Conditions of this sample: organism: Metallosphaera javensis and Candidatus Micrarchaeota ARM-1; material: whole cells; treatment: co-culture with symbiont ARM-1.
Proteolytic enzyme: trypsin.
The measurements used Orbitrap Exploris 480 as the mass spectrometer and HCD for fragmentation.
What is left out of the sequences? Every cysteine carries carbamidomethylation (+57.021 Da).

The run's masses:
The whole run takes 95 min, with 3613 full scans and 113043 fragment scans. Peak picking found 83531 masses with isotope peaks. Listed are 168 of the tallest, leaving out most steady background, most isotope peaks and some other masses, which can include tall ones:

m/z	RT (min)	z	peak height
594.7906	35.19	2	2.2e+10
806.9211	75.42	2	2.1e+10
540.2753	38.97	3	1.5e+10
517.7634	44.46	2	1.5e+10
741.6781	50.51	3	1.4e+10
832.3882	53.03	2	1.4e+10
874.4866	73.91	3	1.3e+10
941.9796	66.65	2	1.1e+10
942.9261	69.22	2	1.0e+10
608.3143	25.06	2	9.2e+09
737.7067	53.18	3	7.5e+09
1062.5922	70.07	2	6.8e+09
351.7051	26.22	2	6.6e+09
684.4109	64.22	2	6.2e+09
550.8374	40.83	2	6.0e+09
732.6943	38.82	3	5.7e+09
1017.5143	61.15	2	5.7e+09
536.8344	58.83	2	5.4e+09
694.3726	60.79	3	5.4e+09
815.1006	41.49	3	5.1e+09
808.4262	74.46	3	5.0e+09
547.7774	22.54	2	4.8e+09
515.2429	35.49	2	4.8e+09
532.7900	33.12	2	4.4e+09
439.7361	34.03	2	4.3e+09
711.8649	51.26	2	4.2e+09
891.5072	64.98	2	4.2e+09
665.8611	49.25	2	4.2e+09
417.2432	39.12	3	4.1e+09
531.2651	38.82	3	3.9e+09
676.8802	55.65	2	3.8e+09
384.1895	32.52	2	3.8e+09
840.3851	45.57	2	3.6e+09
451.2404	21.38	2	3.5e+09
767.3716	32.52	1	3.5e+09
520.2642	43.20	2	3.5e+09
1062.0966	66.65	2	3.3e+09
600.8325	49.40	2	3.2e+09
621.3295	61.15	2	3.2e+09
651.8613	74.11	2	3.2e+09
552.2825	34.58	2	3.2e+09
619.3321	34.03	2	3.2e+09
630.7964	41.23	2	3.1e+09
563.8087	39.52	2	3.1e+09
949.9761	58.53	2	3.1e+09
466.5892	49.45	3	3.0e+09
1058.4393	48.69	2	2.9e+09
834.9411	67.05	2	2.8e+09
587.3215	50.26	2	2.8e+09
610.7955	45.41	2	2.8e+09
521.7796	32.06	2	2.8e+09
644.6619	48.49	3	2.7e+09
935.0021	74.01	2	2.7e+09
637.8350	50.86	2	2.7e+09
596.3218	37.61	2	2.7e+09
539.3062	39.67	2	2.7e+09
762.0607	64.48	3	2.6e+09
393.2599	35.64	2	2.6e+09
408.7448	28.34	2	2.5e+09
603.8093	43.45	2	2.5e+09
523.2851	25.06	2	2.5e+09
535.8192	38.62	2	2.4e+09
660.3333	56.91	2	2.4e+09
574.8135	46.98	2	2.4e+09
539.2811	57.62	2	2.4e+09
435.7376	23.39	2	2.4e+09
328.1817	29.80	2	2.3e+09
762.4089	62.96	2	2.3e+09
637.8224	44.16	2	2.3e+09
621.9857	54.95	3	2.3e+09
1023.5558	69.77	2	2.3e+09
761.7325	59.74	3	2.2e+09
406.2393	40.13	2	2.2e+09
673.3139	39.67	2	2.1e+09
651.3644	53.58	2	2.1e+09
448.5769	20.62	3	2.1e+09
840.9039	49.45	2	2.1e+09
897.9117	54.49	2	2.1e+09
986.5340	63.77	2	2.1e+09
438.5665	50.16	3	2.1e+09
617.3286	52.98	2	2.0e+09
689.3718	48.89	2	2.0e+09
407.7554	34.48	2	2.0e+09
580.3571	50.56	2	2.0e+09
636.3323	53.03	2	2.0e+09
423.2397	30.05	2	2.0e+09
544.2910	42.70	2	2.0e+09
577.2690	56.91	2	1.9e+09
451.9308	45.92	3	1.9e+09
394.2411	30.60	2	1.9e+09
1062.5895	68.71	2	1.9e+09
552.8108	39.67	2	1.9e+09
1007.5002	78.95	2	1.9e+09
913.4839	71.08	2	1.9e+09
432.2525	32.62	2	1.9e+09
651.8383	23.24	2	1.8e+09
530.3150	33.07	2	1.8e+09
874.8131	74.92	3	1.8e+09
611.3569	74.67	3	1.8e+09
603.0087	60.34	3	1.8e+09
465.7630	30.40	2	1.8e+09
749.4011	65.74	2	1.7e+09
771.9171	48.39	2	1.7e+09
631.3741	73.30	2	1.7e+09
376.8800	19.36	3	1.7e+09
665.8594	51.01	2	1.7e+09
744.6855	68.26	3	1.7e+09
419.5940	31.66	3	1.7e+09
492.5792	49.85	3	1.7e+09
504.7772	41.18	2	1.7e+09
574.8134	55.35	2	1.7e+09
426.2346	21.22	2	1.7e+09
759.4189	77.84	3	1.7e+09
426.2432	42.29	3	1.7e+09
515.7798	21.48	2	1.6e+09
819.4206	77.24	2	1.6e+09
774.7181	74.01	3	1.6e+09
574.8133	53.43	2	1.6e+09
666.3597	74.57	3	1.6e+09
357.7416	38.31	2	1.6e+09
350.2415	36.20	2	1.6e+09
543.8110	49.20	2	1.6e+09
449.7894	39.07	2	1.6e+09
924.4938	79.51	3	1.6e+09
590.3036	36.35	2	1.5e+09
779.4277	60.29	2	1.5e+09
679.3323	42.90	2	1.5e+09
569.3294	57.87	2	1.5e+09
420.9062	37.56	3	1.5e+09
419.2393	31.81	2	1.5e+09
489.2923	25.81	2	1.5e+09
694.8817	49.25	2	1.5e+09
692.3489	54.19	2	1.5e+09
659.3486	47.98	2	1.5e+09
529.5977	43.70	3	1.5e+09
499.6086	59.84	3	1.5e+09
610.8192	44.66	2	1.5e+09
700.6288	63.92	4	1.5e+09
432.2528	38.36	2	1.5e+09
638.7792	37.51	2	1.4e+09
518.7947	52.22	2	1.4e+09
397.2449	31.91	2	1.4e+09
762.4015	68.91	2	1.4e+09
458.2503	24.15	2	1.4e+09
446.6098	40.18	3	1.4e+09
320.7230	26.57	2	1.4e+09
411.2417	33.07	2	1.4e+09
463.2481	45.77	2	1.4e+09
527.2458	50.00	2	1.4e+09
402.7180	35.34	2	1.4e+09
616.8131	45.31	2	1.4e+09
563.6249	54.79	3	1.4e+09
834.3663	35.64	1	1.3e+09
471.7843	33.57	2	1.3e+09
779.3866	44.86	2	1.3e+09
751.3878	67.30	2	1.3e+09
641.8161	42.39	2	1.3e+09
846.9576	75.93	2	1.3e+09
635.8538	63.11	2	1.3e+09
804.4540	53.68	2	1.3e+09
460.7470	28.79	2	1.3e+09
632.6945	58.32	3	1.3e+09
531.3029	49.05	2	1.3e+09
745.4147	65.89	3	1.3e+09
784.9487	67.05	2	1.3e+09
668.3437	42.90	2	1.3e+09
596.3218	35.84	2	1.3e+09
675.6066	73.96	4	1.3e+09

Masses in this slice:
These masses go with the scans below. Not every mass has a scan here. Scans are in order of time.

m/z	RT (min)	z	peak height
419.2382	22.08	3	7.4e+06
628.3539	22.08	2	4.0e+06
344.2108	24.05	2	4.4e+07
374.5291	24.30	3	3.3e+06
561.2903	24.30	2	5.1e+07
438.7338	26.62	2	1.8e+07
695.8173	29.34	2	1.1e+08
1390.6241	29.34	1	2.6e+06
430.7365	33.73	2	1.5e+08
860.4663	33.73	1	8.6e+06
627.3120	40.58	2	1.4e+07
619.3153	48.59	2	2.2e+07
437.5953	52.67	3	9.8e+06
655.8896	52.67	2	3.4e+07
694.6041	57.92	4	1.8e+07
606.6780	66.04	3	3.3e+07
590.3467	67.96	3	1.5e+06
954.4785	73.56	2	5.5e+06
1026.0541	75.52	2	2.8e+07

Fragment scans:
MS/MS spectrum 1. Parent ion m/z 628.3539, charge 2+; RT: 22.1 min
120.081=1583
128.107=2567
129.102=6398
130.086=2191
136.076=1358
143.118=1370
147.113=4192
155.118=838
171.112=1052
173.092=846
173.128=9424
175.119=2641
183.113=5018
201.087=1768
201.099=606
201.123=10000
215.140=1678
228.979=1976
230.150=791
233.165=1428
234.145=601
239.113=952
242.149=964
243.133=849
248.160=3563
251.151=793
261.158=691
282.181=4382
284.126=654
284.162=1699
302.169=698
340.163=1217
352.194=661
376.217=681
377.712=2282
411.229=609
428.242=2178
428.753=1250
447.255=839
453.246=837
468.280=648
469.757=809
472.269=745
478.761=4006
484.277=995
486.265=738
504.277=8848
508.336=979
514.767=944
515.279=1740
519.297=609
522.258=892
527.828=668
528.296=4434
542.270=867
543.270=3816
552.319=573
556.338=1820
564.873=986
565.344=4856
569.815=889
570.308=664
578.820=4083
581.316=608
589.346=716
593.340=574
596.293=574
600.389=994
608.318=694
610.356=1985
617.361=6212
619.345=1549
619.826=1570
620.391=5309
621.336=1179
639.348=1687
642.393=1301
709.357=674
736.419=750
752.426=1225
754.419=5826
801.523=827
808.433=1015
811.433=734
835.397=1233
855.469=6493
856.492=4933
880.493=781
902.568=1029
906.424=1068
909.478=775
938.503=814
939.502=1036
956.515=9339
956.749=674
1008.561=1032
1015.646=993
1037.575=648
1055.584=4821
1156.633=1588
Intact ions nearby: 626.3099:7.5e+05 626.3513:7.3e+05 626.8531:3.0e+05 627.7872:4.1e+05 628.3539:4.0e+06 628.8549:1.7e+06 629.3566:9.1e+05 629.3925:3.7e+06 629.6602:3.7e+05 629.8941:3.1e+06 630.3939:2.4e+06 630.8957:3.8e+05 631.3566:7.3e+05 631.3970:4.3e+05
Best hit: VTVTTHIGAQTK
Probability correct: 99%
Other candidates: none
Assigned peaks:
129.102: y1-H2O
130.086: y1-NH3
143.118: int. IG-CO
147.113: y1
171.112: int. IG
173.128: a2
183.113: b2-H2O
201.123: b2
230.150: y2-H2O
239.113: int. TH
242.149: int. IGA
248.160: y2
251.151: int. HI
282.181: b3-H2O
284.162: int. TVT-H2O
302.169: int. TVT
340.163: int. TTH
376.217: y3
377.712: y7++
428.242: y8++
447.255: y4
453.246: int. TTHI
469.757: y9-H2O++
478.761: y9++
484.277: b5-H2O
486.265: y5-H2O
504.277: y5
528.296: y10++
569.815: y11-H2O++
570.308: y11-NH3++
578.820: y11++
617.361: y6
619.345: precursor-H2O++
621.336: b6-H2O
639.348: b6
752.426: b7
754.419: y7
855.469: y8
880.493: b9
938.503: y9-H2O
956.515: y9
1037.575: y10-H2O
1055.584: y10
1156.633: y11

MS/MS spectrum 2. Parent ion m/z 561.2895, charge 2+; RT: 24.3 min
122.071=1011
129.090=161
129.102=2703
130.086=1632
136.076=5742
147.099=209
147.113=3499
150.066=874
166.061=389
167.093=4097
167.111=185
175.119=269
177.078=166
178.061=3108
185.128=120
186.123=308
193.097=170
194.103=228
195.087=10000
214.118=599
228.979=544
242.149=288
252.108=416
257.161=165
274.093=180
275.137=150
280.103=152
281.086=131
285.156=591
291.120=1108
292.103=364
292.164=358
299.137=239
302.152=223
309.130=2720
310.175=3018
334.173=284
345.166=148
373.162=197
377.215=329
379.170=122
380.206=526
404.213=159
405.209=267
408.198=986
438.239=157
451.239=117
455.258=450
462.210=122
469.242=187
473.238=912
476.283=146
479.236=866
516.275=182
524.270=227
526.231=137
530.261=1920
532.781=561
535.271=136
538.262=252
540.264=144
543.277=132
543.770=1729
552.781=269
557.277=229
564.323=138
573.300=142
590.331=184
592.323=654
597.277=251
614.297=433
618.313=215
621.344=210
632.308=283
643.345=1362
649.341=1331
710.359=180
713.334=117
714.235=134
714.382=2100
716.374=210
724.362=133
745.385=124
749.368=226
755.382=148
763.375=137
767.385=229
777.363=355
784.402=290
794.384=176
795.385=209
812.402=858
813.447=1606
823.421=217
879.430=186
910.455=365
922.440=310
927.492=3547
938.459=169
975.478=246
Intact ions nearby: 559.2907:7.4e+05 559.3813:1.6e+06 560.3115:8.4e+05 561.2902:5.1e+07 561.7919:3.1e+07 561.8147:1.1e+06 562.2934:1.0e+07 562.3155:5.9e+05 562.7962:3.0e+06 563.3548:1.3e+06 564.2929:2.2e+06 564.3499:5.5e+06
Best hit: GHNVALGYYK
Probability correct: 99%
Other candidates: none
Assigned peaks:
129.102: y1-H2O
130.086: y1-NH3
136.076: immonium Y
147.113: y1
167.093: a2
177.078: b2-H2O
185.128: int. AL
186.123: int. NV-CO
195.087: b2
214.118: int. NV
242.149: int. ALG
252.108: int. HN
285.156: int. NVA
291.120: b3-H2O
292.103: b3-NH3
292.164: y2-H2O
309.130: b3
310.175: y2
334.173: int. LGY
380.206: a4
408.198: b4
451.239: a5
462.210: b5-NH3
473.238: y3
479.236: b5
524.270: y9-NH3++
530.261: y4
532.781: y9++
552.781: precursor-NH3++
564.323: a6
592.323: b6
621.344: a7
632.308: b7-NH3
643.345: y5
649.341: b7
714.382: y6
795.385: b8-NH3
812.402: b8
813.447: y7
927.492: y8

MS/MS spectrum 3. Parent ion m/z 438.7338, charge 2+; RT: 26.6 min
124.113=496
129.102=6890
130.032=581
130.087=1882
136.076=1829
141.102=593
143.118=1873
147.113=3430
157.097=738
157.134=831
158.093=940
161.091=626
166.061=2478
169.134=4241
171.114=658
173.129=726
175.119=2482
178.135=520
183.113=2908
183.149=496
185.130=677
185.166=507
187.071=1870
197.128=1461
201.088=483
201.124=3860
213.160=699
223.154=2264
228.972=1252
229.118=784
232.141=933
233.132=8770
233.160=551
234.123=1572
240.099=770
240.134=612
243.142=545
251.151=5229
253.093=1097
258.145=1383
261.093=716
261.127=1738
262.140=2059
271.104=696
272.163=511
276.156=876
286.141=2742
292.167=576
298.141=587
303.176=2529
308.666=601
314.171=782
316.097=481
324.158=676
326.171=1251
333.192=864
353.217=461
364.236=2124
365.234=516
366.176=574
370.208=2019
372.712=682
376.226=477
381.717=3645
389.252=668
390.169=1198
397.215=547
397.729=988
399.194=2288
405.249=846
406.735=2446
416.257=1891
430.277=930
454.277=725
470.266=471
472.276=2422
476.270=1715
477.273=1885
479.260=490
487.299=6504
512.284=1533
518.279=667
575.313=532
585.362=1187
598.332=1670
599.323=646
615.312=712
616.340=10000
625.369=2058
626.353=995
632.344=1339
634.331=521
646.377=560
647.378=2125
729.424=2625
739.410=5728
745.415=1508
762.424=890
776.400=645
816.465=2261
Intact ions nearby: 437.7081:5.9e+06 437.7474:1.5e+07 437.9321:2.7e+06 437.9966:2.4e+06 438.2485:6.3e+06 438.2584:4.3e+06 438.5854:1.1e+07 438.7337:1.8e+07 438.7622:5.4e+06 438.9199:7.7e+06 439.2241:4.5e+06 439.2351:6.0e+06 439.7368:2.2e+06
Best hit: M(ox)LEALAGR
Probability correct: 99%
Other candidates: none
Assigned peaks:
158.093: y1-NH3
175.119: y1
197.128: b2-CH4SO
232.141: y2
233.132: a2
261.127: b2
303.176: y3
314.171: int. LEA
326.171: b3-CH4SO
390.169: b3
406.735: precursor-CH4SO++
416.257: y4
470.266: y5-NH3
487.299: y5
598.332: y6-H2O
616.340: y6
729.424: y7

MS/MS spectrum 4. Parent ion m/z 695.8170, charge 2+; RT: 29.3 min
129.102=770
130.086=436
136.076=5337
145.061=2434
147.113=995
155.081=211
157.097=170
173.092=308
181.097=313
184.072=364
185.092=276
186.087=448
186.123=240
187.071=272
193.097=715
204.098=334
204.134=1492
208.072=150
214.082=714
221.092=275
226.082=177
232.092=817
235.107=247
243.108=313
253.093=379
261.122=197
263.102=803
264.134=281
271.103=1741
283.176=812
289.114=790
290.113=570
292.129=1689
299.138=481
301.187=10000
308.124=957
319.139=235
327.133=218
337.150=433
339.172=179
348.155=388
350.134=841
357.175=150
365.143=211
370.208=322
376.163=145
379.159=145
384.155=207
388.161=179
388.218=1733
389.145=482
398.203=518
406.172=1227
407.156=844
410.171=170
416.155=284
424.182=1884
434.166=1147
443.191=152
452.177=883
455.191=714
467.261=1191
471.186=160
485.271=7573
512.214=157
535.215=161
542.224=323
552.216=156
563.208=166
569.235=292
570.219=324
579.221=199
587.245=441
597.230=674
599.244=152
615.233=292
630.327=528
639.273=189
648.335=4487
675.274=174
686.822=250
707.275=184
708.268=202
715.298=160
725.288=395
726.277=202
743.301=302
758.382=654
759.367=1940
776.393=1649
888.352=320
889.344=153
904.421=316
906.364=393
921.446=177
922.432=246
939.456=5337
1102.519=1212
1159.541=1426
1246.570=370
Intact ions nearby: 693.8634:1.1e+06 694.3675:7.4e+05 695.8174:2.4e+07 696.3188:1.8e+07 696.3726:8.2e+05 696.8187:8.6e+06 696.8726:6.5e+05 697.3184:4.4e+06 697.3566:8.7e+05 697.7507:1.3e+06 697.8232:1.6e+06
Best hit: SGSGYYQYPSPGK
Probability correct: 99%
Other candidates: none
Assigned peaks:
129.102: y1-H2O
130.086: y1-NH3
136.076: immonium Y
145.061: b2
147.113: y1
155.081: int. PG
157.097: int. PS-CO
185.092: int. PS
186.123: y2-H2O
193.097: int. GY-CO
204.098: a3
204.134: y2
214.082: b3-H2O
221.092: int. GY
232.092: b3
261.122: int. YP
264.134: int. YQ-CO
271.103: b4-H2O
283.176: y3-H2O
289.114: b4
290.113: int. SGY-H2O
292.129: int. YQ
299.138: int. YY-CO
301.187: y3
308.124: int. SGY
327.133: int. YY
348.155: int. YPS
365.143: int. GSGY
370.208: y4-H2O
384.155: int. GYY
388.218: y4
424.182: a5
434.166: b5-H2O
452.177: b5
455.191: int. YYQ
467.261: y5-H2O
471.186: int. SGYY
485.271: y5
512.214: int. GYYQ
597.230: b6-H2O
630.327: y6-H2O
648.335: y6
725.288: b7-H2O
726.277: b7-NH3
743.301: b7
758.382: y7-H2O
759.367: y7-NH3
776.393: y7
888.352: b8-H2O
906.364: b8
921.446: y8-H2O
922.432: y8-NH3
939.456: y8
1102.519: y9
1159.541: y10
1246.570: y11

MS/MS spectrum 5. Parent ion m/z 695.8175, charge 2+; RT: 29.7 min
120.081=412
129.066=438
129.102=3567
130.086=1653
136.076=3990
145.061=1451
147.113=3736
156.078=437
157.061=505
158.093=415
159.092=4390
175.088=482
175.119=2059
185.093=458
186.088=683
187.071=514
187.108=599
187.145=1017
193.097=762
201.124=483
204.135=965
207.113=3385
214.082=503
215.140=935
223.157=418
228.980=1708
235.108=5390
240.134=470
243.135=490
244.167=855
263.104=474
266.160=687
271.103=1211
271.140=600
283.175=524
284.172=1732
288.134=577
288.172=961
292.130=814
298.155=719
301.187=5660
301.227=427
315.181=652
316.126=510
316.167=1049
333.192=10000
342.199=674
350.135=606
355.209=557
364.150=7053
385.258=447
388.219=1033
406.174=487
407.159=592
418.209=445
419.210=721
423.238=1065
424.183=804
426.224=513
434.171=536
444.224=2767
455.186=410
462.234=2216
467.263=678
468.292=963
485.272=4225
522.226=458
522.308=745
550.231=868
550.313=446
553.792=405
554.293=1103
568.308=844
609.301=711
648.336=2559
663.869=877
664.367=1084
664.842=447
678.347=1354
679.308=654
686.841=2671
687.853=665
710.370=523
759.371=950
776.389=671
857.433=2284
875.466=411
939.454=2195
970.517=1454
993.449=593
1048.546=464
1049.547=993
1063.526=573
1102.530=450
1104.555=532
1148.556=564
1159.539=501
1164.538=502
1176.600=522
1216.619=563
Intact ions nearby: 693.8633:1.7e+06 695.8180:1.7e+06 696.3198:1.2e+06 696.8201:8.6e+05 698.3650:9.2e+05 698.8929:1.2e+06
The same precursor as scan 4 and at about the same time. The peaks in common include that scan's y3, y4, y5, y6, y7, y8, y9 and y10.
Best hit: SGSGYYQYPSPGK
Probability correct: 99%
Other candidates: none
Assigned peaks:
129.102: y1-H2O
130.086: y1-NH3
136.076: immonium Y
145.061: b2
147.113: y1
187.108: y2-NH3
204.135: y2
214.082: b3-H2O
271.103: b4-H2O
283.175: y3-H2O
301.187: y3
388.219: y4
434.171: b5-H2O
467.263: y5-H2O
485.272: y5
648.336: y6
759.371: y7-NH3
776.389: y7
939.454: y8
1102.530: y9
1159.539: y10

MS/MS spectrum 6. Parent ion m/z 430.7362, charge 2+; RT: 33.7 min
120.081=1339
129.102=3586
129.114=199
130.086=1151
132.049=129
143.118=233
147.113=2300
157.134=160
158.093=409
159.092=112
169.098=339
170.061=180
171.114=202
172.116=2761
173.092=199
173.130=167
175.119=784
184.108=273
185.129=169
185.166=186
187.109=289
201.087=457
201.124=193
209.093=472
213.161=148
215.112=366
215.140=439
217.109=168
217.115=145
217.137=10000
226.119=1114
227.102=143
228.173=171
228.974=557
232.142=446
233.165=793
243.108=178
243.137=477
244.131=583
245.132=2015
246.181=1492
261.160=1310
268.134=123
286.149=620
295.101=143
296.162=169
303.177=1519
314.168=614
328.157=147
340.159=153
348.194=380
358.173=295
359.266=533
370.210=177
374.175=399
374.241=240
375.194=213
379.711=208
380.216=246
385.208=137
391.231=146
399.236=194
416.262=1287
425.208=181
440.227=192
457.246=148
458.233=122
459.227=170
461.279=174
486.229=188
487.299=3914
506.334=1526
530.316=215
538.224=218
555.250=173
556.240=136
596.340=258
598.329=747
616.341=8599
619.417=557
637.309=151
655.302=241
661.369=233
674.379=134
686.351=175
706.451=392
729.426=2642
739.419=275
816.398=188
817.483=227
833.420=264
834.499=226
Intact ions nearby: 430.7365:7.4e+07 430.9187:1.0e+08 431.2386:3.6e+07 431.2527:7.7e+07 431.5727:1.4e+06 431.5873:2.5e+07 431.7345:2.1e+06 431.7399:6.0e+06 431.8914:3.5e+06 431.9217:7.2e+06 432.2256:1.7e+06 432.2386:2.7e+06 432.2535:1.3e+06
Compared with scan 3, the neutral mass is about 16.00 Da lighter. Shared peaks include scan 3's y1, y2, y3, y4, y5, y6 and y7. Moved by the same mass: scan 3's b2 to 245.132, b3 to 374.175.
Best hit: MLEALAGR
Probability correct: 99%
Other candidates: none
Assigned peaks:
129.114: immonium R
157.134: int. AL-CO
158.093: y1-NH3
173.092: int. EA-CO
175.119: y1
185.129: int. AL
201.087: int. EA
215.112: y2-NH3
217.137: a2
232.142: y2
245.132: b2
286.149: y3-NH3
303.177: y3
374.175: b3
385.208: int. EALA
399.236: y4-NH3
416.262: y4
487.299: y5
598.329: y6-H2O
616.341: y6
686.351: b7
729.426: y7

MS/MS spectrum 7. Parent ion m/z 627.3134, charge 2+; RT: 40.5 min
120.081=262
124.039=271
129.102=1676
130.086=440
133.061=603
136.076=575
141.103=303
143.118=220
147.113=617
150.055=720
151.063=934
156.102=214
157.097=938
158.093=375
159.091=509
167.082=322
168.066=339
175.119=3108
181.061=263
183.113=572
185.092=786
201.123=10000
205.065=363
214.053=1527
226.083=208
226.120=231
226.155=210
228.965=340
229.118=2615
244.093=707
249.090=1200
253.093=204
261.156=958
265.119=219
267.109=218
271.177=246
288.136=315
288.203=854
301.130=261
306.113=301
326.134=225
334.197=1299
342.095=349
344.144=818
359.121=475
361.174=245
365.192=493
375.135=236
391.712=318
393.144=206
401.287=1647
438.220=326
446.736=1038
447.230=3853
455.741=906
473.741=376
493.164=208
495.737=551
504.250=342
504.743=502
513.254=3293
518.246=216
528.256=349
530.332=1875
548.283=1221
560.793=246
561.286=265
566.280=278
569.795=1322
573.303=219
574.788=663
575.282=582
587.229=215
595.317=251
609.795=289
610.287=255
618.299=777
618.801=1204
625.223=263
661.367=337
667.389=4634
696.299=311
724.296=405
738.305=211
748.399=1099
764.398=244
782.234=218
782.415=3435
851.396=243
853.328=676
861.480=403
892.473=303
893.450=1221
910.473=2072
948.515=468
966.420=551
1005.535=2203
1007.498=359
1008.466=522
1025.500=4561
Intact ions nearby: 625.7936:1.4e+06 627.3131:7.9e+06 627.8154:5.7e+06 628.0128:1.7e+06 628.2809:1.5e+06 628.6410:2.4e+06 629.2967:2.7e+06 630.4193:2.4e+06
Best hit: TM(ox)GSLSITWNK
Probability correct: 99%
Other candidates: none
Assigned peaks:
129.102: y1-H2O
130.086: y1-NH3
147.113: y1
159.091: immonium W
185.092: b2-CH4SO
249.090: b2
261.156: y2
306.113: b3
375.135: b4-H2O
393.144: b4
447.230: y3
548.283: y4
595.317: precursor-CH4SO++
618.801: precursor-NH3++
661.367: y5
748.399: y6
861.480: y7
948.515: y8
1005.535: y9

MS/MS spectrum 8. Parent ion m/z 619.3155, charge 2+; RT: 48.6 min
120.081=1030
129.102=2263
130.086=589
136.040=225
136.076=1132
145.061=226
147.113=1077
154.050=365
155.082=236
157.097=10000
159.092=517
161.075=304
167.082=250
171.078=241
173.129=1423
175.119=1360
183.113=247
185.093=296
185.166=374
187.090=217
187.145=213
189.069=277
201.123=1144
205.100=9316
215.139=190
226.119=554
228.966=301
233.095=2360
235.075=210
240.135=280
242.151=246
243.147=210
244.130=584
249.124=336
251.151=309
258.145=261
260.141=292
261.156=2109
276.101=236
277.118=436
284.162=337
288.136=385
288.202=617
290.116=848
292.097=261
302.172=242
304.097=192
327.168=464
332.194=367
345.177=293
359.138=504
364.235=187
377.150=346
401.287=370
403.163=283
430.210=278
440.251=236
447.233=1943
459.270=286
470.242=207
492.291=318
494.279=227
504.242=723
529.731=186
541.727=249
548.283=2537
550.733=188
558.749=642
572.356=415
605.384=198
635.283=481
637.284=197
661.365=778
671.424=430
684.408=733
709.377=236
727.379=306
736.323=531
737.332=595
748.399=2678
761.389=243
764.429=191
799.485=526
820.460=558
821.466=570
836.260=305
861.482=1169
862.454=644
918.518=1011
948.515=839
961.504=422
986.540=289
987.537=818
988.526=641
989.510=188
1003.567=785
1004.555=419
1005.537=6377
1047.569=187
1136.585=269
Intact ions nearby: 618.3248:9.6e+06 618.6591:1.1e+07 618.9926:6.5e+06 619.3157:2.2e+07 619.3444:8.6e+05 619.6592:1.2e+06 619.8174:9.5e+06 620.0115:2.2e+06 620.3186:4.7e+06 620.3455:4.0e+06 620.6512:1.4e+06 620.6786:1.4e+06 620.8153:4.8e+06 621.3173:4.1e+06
Compared with scan 7, this peptide measures about 16.00 Da lighter. Recurring here: that scan's y2, y3, y4, y5, y6, y7, y8 and y9. Moved by the same mass: that scan's b2 to 233.095, b3 to 290.116, b4 to 377.150.
Best hit: TMGSLSITWNK
Probability correct: 99%
Other candidates: none
Assigned peaks:
129.102: y1-H2O
130.086: y1-NH3
145.061: int. GS
147.113: y1
159.092: immonium W
161.075: int. MG-CO
173.129: int. SL-CO
183.113: int. SL-H2O
187.145: int. IT-CO
189.069: int. MG
201.123: int. SL
205.100: a2
215.139: int. IT
233.095: b2
240.135: int. GSL-H2O
243.147: y2-H2O
244.130: y2-NH3
258.145: int. GSL
260.141: int. TW-CO
261.156: y2
276.101: int. MGS
284.162: int. SIT-H2O
288.136: int. TW
290.116: b3
302.172: int. SIT
345.177: int. GSLS
359.138: b4-H2O
377.150: b4
430.210: y3-NH3
447.233: y3
548.283: y4
661.365: y5
748.399: y6
861.482: y7
948.515: y8
1005.537: y9
1136.585: y10

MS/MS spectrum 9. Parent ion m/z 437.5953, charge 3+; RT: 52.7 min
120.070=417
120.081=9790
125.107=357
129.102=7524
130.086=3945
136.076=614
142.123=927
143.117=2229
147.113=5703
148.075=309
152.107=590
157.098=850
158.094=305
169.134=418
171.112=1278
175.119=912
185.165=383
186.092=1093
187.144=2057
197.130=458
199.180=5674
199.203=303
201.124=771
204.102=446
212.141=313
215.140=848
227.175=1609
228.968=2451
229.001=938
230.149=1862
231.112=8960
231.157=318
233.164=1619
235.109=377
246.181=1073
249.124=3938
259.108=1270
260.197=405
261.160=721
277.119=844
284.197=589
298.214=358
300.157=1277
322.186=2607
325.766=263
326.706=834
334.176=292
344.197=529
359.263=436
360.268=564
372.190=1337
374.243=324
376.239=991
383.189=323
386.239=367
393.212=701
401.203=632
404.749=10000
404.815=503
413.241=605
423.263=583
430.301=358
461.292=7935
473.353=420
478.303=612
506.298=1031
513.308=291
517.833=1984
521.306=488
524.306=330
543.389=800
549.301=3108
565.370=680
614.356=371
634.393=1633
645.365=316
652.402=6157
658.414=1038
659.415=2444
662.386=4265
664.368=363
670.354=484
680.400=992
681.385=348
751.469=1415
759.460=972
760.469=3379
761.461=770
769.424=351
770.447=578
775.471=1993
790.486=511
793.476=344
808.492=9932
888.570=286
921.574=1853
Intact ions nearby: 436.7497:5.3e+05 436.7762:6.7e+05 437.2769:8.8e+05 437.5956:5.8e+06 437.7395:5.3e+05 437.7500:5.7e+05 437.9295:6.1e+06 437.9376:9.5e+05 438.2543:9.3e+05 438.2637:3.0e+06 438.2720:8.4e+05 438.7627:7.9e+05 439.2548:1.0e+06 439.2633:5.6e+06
Best hit: EFLLGVSK(me)YIK
Probability correct: 90%
Other candidates: none
Assigned peaks:
120.081: immonium F
129.102: y1-H2O
130.086: y1-NH3
136.076: immonium Y
143.117: int. LG-CO
147.113: y1
157.098: int. GV
171.112: int. LG
199.180: int. LL-CO
212.141: int. SK(me)-H2O
227.175: int. LL
230.149: int. SK(me)
233.164: int. FL-CO
249.124: a2
259.108: b2-H2O
260.197: y2
261.160: int. FL
277.119: b2
284.197: int. LLG
326.706: y5++
372.190: b3-H2O
374.243: int. FLL
376.239: y6++
386.239: int. GVSK(me)
393.212: int. SK(me)Y
404.749: y7++
423.263: y3
461.292: y8++
506.298: int. SK(me)YI
517.833: y9++
565.370: y4
634.393: y5-H2O
652.402: y5
751.469: y6
790.486: y7-H2O
808.492: y7
921.574: y8

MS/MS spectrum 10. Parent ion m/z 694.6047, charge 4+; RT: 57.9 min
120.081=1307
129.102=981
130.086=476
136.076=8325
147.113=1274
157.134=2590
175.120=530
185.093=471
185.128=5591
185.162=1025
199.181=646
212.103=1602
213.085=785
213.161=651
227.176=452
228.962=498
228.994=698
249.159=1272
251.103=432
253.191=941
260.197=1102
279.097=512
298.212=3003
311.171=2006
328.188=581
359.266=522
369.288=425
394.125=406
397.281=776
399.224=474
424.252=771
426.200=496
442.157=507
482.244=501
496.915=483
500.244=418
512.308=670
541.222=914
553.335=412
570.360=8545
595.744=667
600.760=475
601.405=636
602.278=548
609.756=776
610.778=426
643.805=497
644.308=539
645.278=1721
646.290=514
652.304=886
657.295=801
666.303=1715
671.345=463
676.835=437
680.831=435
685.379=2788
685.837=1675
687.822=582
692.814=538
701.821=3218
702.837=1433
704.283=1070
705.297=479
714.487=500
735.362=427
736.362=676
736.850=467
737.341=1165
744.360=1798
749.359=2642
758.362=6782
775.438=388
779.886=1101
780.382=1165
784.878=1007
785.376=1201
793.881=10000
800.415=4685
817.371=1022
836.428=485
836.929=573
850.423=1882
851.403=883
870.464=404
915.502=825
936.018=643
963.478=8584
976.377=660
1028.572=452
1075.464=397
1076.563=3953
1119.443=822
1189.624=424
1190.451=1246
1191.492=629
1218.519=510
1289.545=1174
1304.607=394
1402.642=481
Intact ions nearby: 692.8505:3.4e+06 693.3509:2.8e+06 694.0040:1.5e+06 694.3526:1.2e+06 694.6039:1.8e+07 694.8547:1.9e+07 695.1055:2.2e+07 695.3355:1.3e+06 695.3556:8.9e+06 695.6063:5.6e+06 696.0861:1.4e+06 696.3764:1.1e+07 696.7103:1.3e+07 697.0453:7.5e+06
Best hit: IAIVDVDGHHGDGTQALLYDDPNVLK
Probability correct: 99%
Other candidates: none
Assigned peaks:
129.102: y1-H2O
130.086: y1-NH3
136.076: immonium Y
147.113: y1
157.134: a2
185.093: int. DP-CO
185.128: b2
199.181: int. LL-CO
212.103: int. PN
213.085: int. DP
213.161: int. IV
227.176: int. LL
251.103: int. YD-CO
260.197: y2
279.097: int. YD
298.212: b3
311.171: int. PNV
328.188: int. IVD
359.266: y3
369.288: a4
394.125: int. YDD
397.281: b4
399.224: int. AIVD
424.252: int. PNVL
426.200: int. DPNV
442.157: int. DDPN
482.244: y8++
512.308: b5
553.335: y5-NH3
570.360: y5
643.805: b13++
644.308: b13++ isotope
749.359: b15-H2O++
758.362: b15++
784.878: b16-H2O++
785.376: b16-H2O++ isotope
793.881: b16++
800.415: y7
850.423: b17++
963.478: y8
1076.563: y9

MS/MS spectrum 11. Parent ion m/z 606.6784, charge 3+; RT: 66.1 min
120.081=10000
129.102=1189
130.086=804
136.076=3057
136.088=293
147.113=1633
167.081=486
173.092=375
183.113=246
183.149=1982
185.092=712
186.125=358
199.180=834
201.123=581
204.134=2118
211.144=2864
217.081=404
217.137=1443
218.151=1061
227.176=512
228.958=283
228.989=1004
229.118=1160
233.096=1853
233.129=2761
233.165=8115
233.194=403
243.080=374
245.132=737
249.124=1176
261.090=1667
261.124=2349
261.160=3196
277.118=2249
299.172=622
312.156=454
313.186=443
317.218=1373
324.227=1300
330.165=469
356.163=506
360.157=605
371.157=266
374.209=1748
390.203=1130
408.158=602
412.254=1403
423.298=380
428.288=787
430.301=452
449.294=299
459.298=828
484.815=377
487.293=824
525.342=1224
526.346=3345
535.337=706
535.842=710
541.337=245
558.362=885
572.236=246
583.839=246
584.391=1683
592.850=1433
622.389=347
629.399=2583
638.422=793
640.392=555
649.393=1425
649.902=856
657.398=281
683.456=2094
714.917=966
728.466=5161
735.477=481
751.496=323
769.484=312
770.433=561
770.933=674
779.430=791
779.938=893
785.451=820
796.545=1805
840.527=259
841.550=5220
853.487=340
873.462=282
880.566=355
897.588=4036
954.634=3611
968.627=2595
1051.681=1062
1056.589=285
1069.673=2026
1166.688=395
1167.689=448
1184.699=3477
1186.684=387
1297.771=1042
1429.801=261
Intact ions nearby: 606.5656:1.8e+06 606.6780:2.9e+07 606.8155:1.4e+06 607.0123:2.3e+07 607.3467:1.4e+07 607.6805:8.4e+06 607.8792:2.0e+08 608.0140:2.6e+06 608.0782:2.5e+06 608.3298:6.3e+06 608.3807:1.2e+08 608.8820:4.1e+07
Best hit: LFEMLDTATLVRPIAK
Probability correct: 99%
Other candidates: none
Assigned peaks:
120.081: immonium F
129.102: y1-H2O
130.086: y1-NH3
147.113: y1
173.092: int. TA
183.149: int. PI-CO
201.123: y2-NH3
211.144: int. PI
217.081: int. DT
217.137: int. ML-CO
218.151: y2
229.118: int. LD
233.096: int. EM-CO
233.165: a2
243.080: int. EM-H2O
245.132: int. ML
249.124: int. FE-CO
261.090: int. EM
261.160: b2
277.118: int. FE
312.156: int. LDT-H2O
330.165: int. LDT
360.157: int. MLD
390.203: b3
408.158: int. FEM
428.288: y4
449.294: y8++
484.815: y9++
535.337: y10++
535.842: y10++ isotope
584.391: y5
592.850: y11++
640.392: y12-H2O++
649.393: y12++
683.456: y6
714.917: y13++
770.433: y14-H2O++
770.933: y14-NH3++
779.430: y14++
779.938: y14++ isotope
796.545: y7
880.566: y8-NH3
897.588: y8
968.627: y9
1069.673: y10
1166.688: y11-H2O
1167.689: y11-NH3
1184.699: y11
1297.771: y12

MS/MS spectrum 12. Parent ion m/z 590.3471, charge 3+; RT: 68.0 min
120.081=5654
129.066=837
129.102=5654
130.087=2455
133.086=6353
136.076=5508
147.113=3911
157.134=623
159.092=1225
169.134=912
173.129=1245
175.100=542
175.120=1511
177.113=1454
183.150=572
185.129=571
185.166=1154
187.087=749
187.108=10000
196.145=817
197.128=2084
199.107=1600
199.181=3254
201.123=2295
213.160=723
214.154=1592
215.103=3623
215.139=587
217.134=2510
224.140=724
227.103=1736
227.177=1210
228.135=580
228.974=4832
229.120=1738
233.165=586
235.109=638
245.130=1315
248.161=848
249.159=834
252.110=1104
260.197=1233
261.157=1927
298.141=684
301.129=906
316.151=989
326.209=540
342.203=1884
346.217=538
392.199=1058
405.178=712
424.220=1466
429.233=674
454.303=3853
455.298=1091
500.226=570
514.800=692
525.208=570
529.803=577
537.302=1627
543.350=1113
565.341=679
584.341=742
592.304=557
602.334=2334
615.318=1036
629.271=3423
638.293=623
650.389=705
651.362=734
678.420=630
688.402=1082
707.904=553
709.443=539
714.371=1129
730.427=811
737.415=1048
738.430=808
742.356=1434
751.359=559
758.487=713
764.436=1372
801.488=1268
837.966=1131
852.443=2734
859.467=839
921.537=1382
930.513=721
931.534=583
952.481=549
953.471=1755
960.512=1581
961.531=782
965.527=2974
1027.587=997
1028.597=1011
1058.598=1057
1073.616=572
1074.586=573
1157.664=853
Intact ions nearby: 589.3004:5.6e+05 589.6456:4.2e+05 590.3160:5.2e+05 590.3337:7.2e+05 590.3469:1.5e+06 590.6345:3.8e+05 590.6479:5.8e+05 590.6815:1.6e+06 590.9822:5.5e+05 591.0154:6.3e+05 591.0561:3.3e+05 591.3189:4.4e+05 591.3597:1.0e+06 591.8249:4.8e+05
Best hit: QILLDLLTEKPMNLK
Probability correct: 90%
Other candidates: none
Assigned peaks:
129.102: y1-H2O
130.087: y1-NH3
147.113: y1
214.154: a2
224.140: b2-H2O
260.197: y2
537.302: y9++
565.341: b5-H2O
584.341: precursor-H2O+++
602.334: y5
651.362: y11++
678.420: b6-H2O
707.904: y12++
730.427: y6
764.436: y13++
859.467: y7
960.512: y8
1073.616: y9

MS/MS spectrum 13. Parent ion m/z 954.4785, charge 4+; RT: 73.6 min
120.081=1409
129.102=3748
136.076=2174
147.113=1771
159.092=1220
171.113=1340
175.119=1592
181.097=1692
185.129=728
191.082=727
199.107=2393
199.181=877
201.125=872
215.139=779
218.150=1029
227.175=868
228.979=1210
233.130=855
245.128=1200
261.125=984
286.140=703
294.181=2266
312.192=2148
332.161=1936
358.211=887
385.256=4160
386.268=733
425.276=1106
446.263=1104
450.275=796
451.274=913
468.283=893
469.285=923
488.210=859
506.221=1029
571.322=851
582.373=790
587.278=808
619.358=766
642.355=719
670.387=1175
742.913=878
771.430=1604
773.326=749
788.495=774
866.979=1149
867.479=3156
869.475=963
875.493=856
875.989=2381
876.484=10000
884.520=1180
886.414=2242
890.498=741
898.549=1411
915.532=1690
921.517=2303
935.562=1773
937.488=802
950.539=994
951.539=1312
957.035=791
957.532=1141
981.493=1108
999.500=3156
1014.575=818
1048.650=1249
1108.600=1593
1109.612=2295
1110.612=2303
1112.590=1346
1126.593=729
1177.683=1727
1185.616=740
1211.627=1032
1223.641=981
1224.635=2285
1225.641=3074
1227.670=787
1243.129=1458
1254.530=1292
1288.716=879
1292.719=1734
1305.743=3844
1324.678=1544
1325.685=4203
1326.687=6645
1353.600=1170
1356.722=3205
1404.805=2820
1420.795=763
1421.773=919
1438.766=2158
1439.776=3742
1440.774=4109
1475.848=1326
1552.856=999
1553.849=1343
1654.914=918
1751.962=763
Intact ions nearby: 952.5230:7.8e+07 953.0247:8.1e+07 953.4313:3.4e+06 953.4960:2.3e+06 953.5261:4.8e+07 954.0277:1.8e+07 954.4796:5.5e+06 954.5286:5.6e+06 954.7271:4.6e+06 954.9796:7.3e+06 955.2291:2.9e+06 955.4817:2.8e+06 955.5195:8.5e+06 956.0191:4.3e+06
Best hit: unidentified

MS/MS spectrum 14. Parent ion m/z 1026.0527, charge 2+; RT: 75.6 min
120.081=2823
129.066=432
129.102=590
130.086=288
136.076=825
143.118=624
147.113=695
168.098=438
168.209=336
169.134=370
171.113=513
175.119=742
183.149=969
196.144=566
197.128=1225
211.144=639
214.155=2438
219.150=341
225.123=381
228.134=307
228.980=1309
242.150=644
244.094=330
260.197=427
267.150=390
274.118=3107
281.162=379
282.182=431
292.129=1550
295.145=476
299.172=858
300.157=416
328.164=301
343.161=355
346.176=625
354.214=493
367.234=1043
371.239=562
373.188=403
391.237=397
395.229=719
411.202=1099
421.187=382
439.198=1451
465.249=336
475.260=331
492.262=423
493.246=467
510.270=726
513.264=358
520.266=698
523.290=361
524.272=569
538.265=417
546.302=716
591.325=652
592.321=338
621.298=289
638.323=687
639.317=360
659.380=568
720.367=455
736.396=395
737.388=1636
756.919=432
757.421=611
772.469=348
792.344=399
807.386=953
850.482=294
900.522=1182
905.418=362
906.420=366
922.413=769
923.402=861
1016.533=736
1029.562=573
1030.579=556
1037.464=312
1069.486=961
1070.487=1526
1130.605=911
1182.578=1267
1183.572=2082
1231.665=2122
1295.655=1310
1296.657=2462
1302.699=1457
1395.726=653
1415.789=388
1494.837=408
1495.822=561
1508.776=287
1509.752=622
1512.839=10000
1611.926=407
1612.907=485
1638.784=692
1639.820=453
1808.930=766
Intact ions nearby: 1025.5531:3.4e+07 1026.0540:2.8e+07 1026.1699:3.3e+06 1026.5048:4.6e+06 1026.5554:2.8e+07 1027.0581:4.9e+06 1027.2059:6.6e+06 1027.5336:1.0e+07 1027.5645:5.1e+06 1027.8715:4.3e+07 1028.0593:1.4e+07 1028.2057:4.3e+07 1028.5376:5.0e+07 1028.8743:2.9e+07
Best hit: GSFFVPLATTEGALIASVNR at M+1
Probability correct: 99%
Other candidates: none
Assigned peaks:
120.081: immonium F
175.119: y1
242.150: int. GAL
274.118: b3-H2O
282.182: int. PLA
292.129: b3
411.202: a4
421.187: b4-H2O
439.198: b4
475.260: y4
510.270: a5
538.265: b5
546.302: y5
659.380: y6
756.919: y15++
757.421: y15++ isotope
772.469: y7
900.522: y9
1016.533: precursor-H2O++
1029.562: y10
1130.605: y11
1231.665: y12
1302.699: y13
1415.789: y14
1494.837: y15-H2O
1495.822: y15-NH3
1512.839: y15
1611.926: y16

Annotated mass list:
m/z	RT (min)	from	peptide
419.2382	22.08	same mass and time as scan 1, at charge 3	VTVTTHIGAQTK
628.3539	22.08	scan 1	VTVTTHIGAQTK
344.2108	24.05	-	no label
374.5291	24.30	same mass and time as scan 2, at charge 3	GHNVALGYYK
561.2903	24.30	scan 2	GHNVALGYYK
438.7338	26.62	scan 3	M(ox)LEALAGR
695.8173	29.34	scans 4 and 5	SGSGYYQYPSPGK
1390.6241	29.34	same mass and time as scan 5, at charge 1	SGSGYYQYPSPGK
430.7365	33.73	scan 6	MLEALAGR
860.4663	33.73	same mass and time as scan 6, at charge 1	MLEALAGR
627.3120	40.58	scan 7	TM(ox)GSLSITWNK
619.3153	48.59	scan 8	TMGSLSITWNK
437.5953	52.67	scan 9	EFLLGVSK(me)YIK
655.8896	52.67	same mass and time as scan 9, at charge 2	EFLLGVSK(me)YIK
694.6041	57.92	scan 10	IAIVDVDGHHGDGTQALLYDDPNVLK
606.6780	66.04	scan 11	LFEMLDTATLVRPIAK
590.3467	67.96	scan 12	QILLDLLTEKPMNLK
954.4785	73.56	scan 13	no label
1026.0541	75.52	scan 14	GSFFVPLATTEGALIASVNR at M+1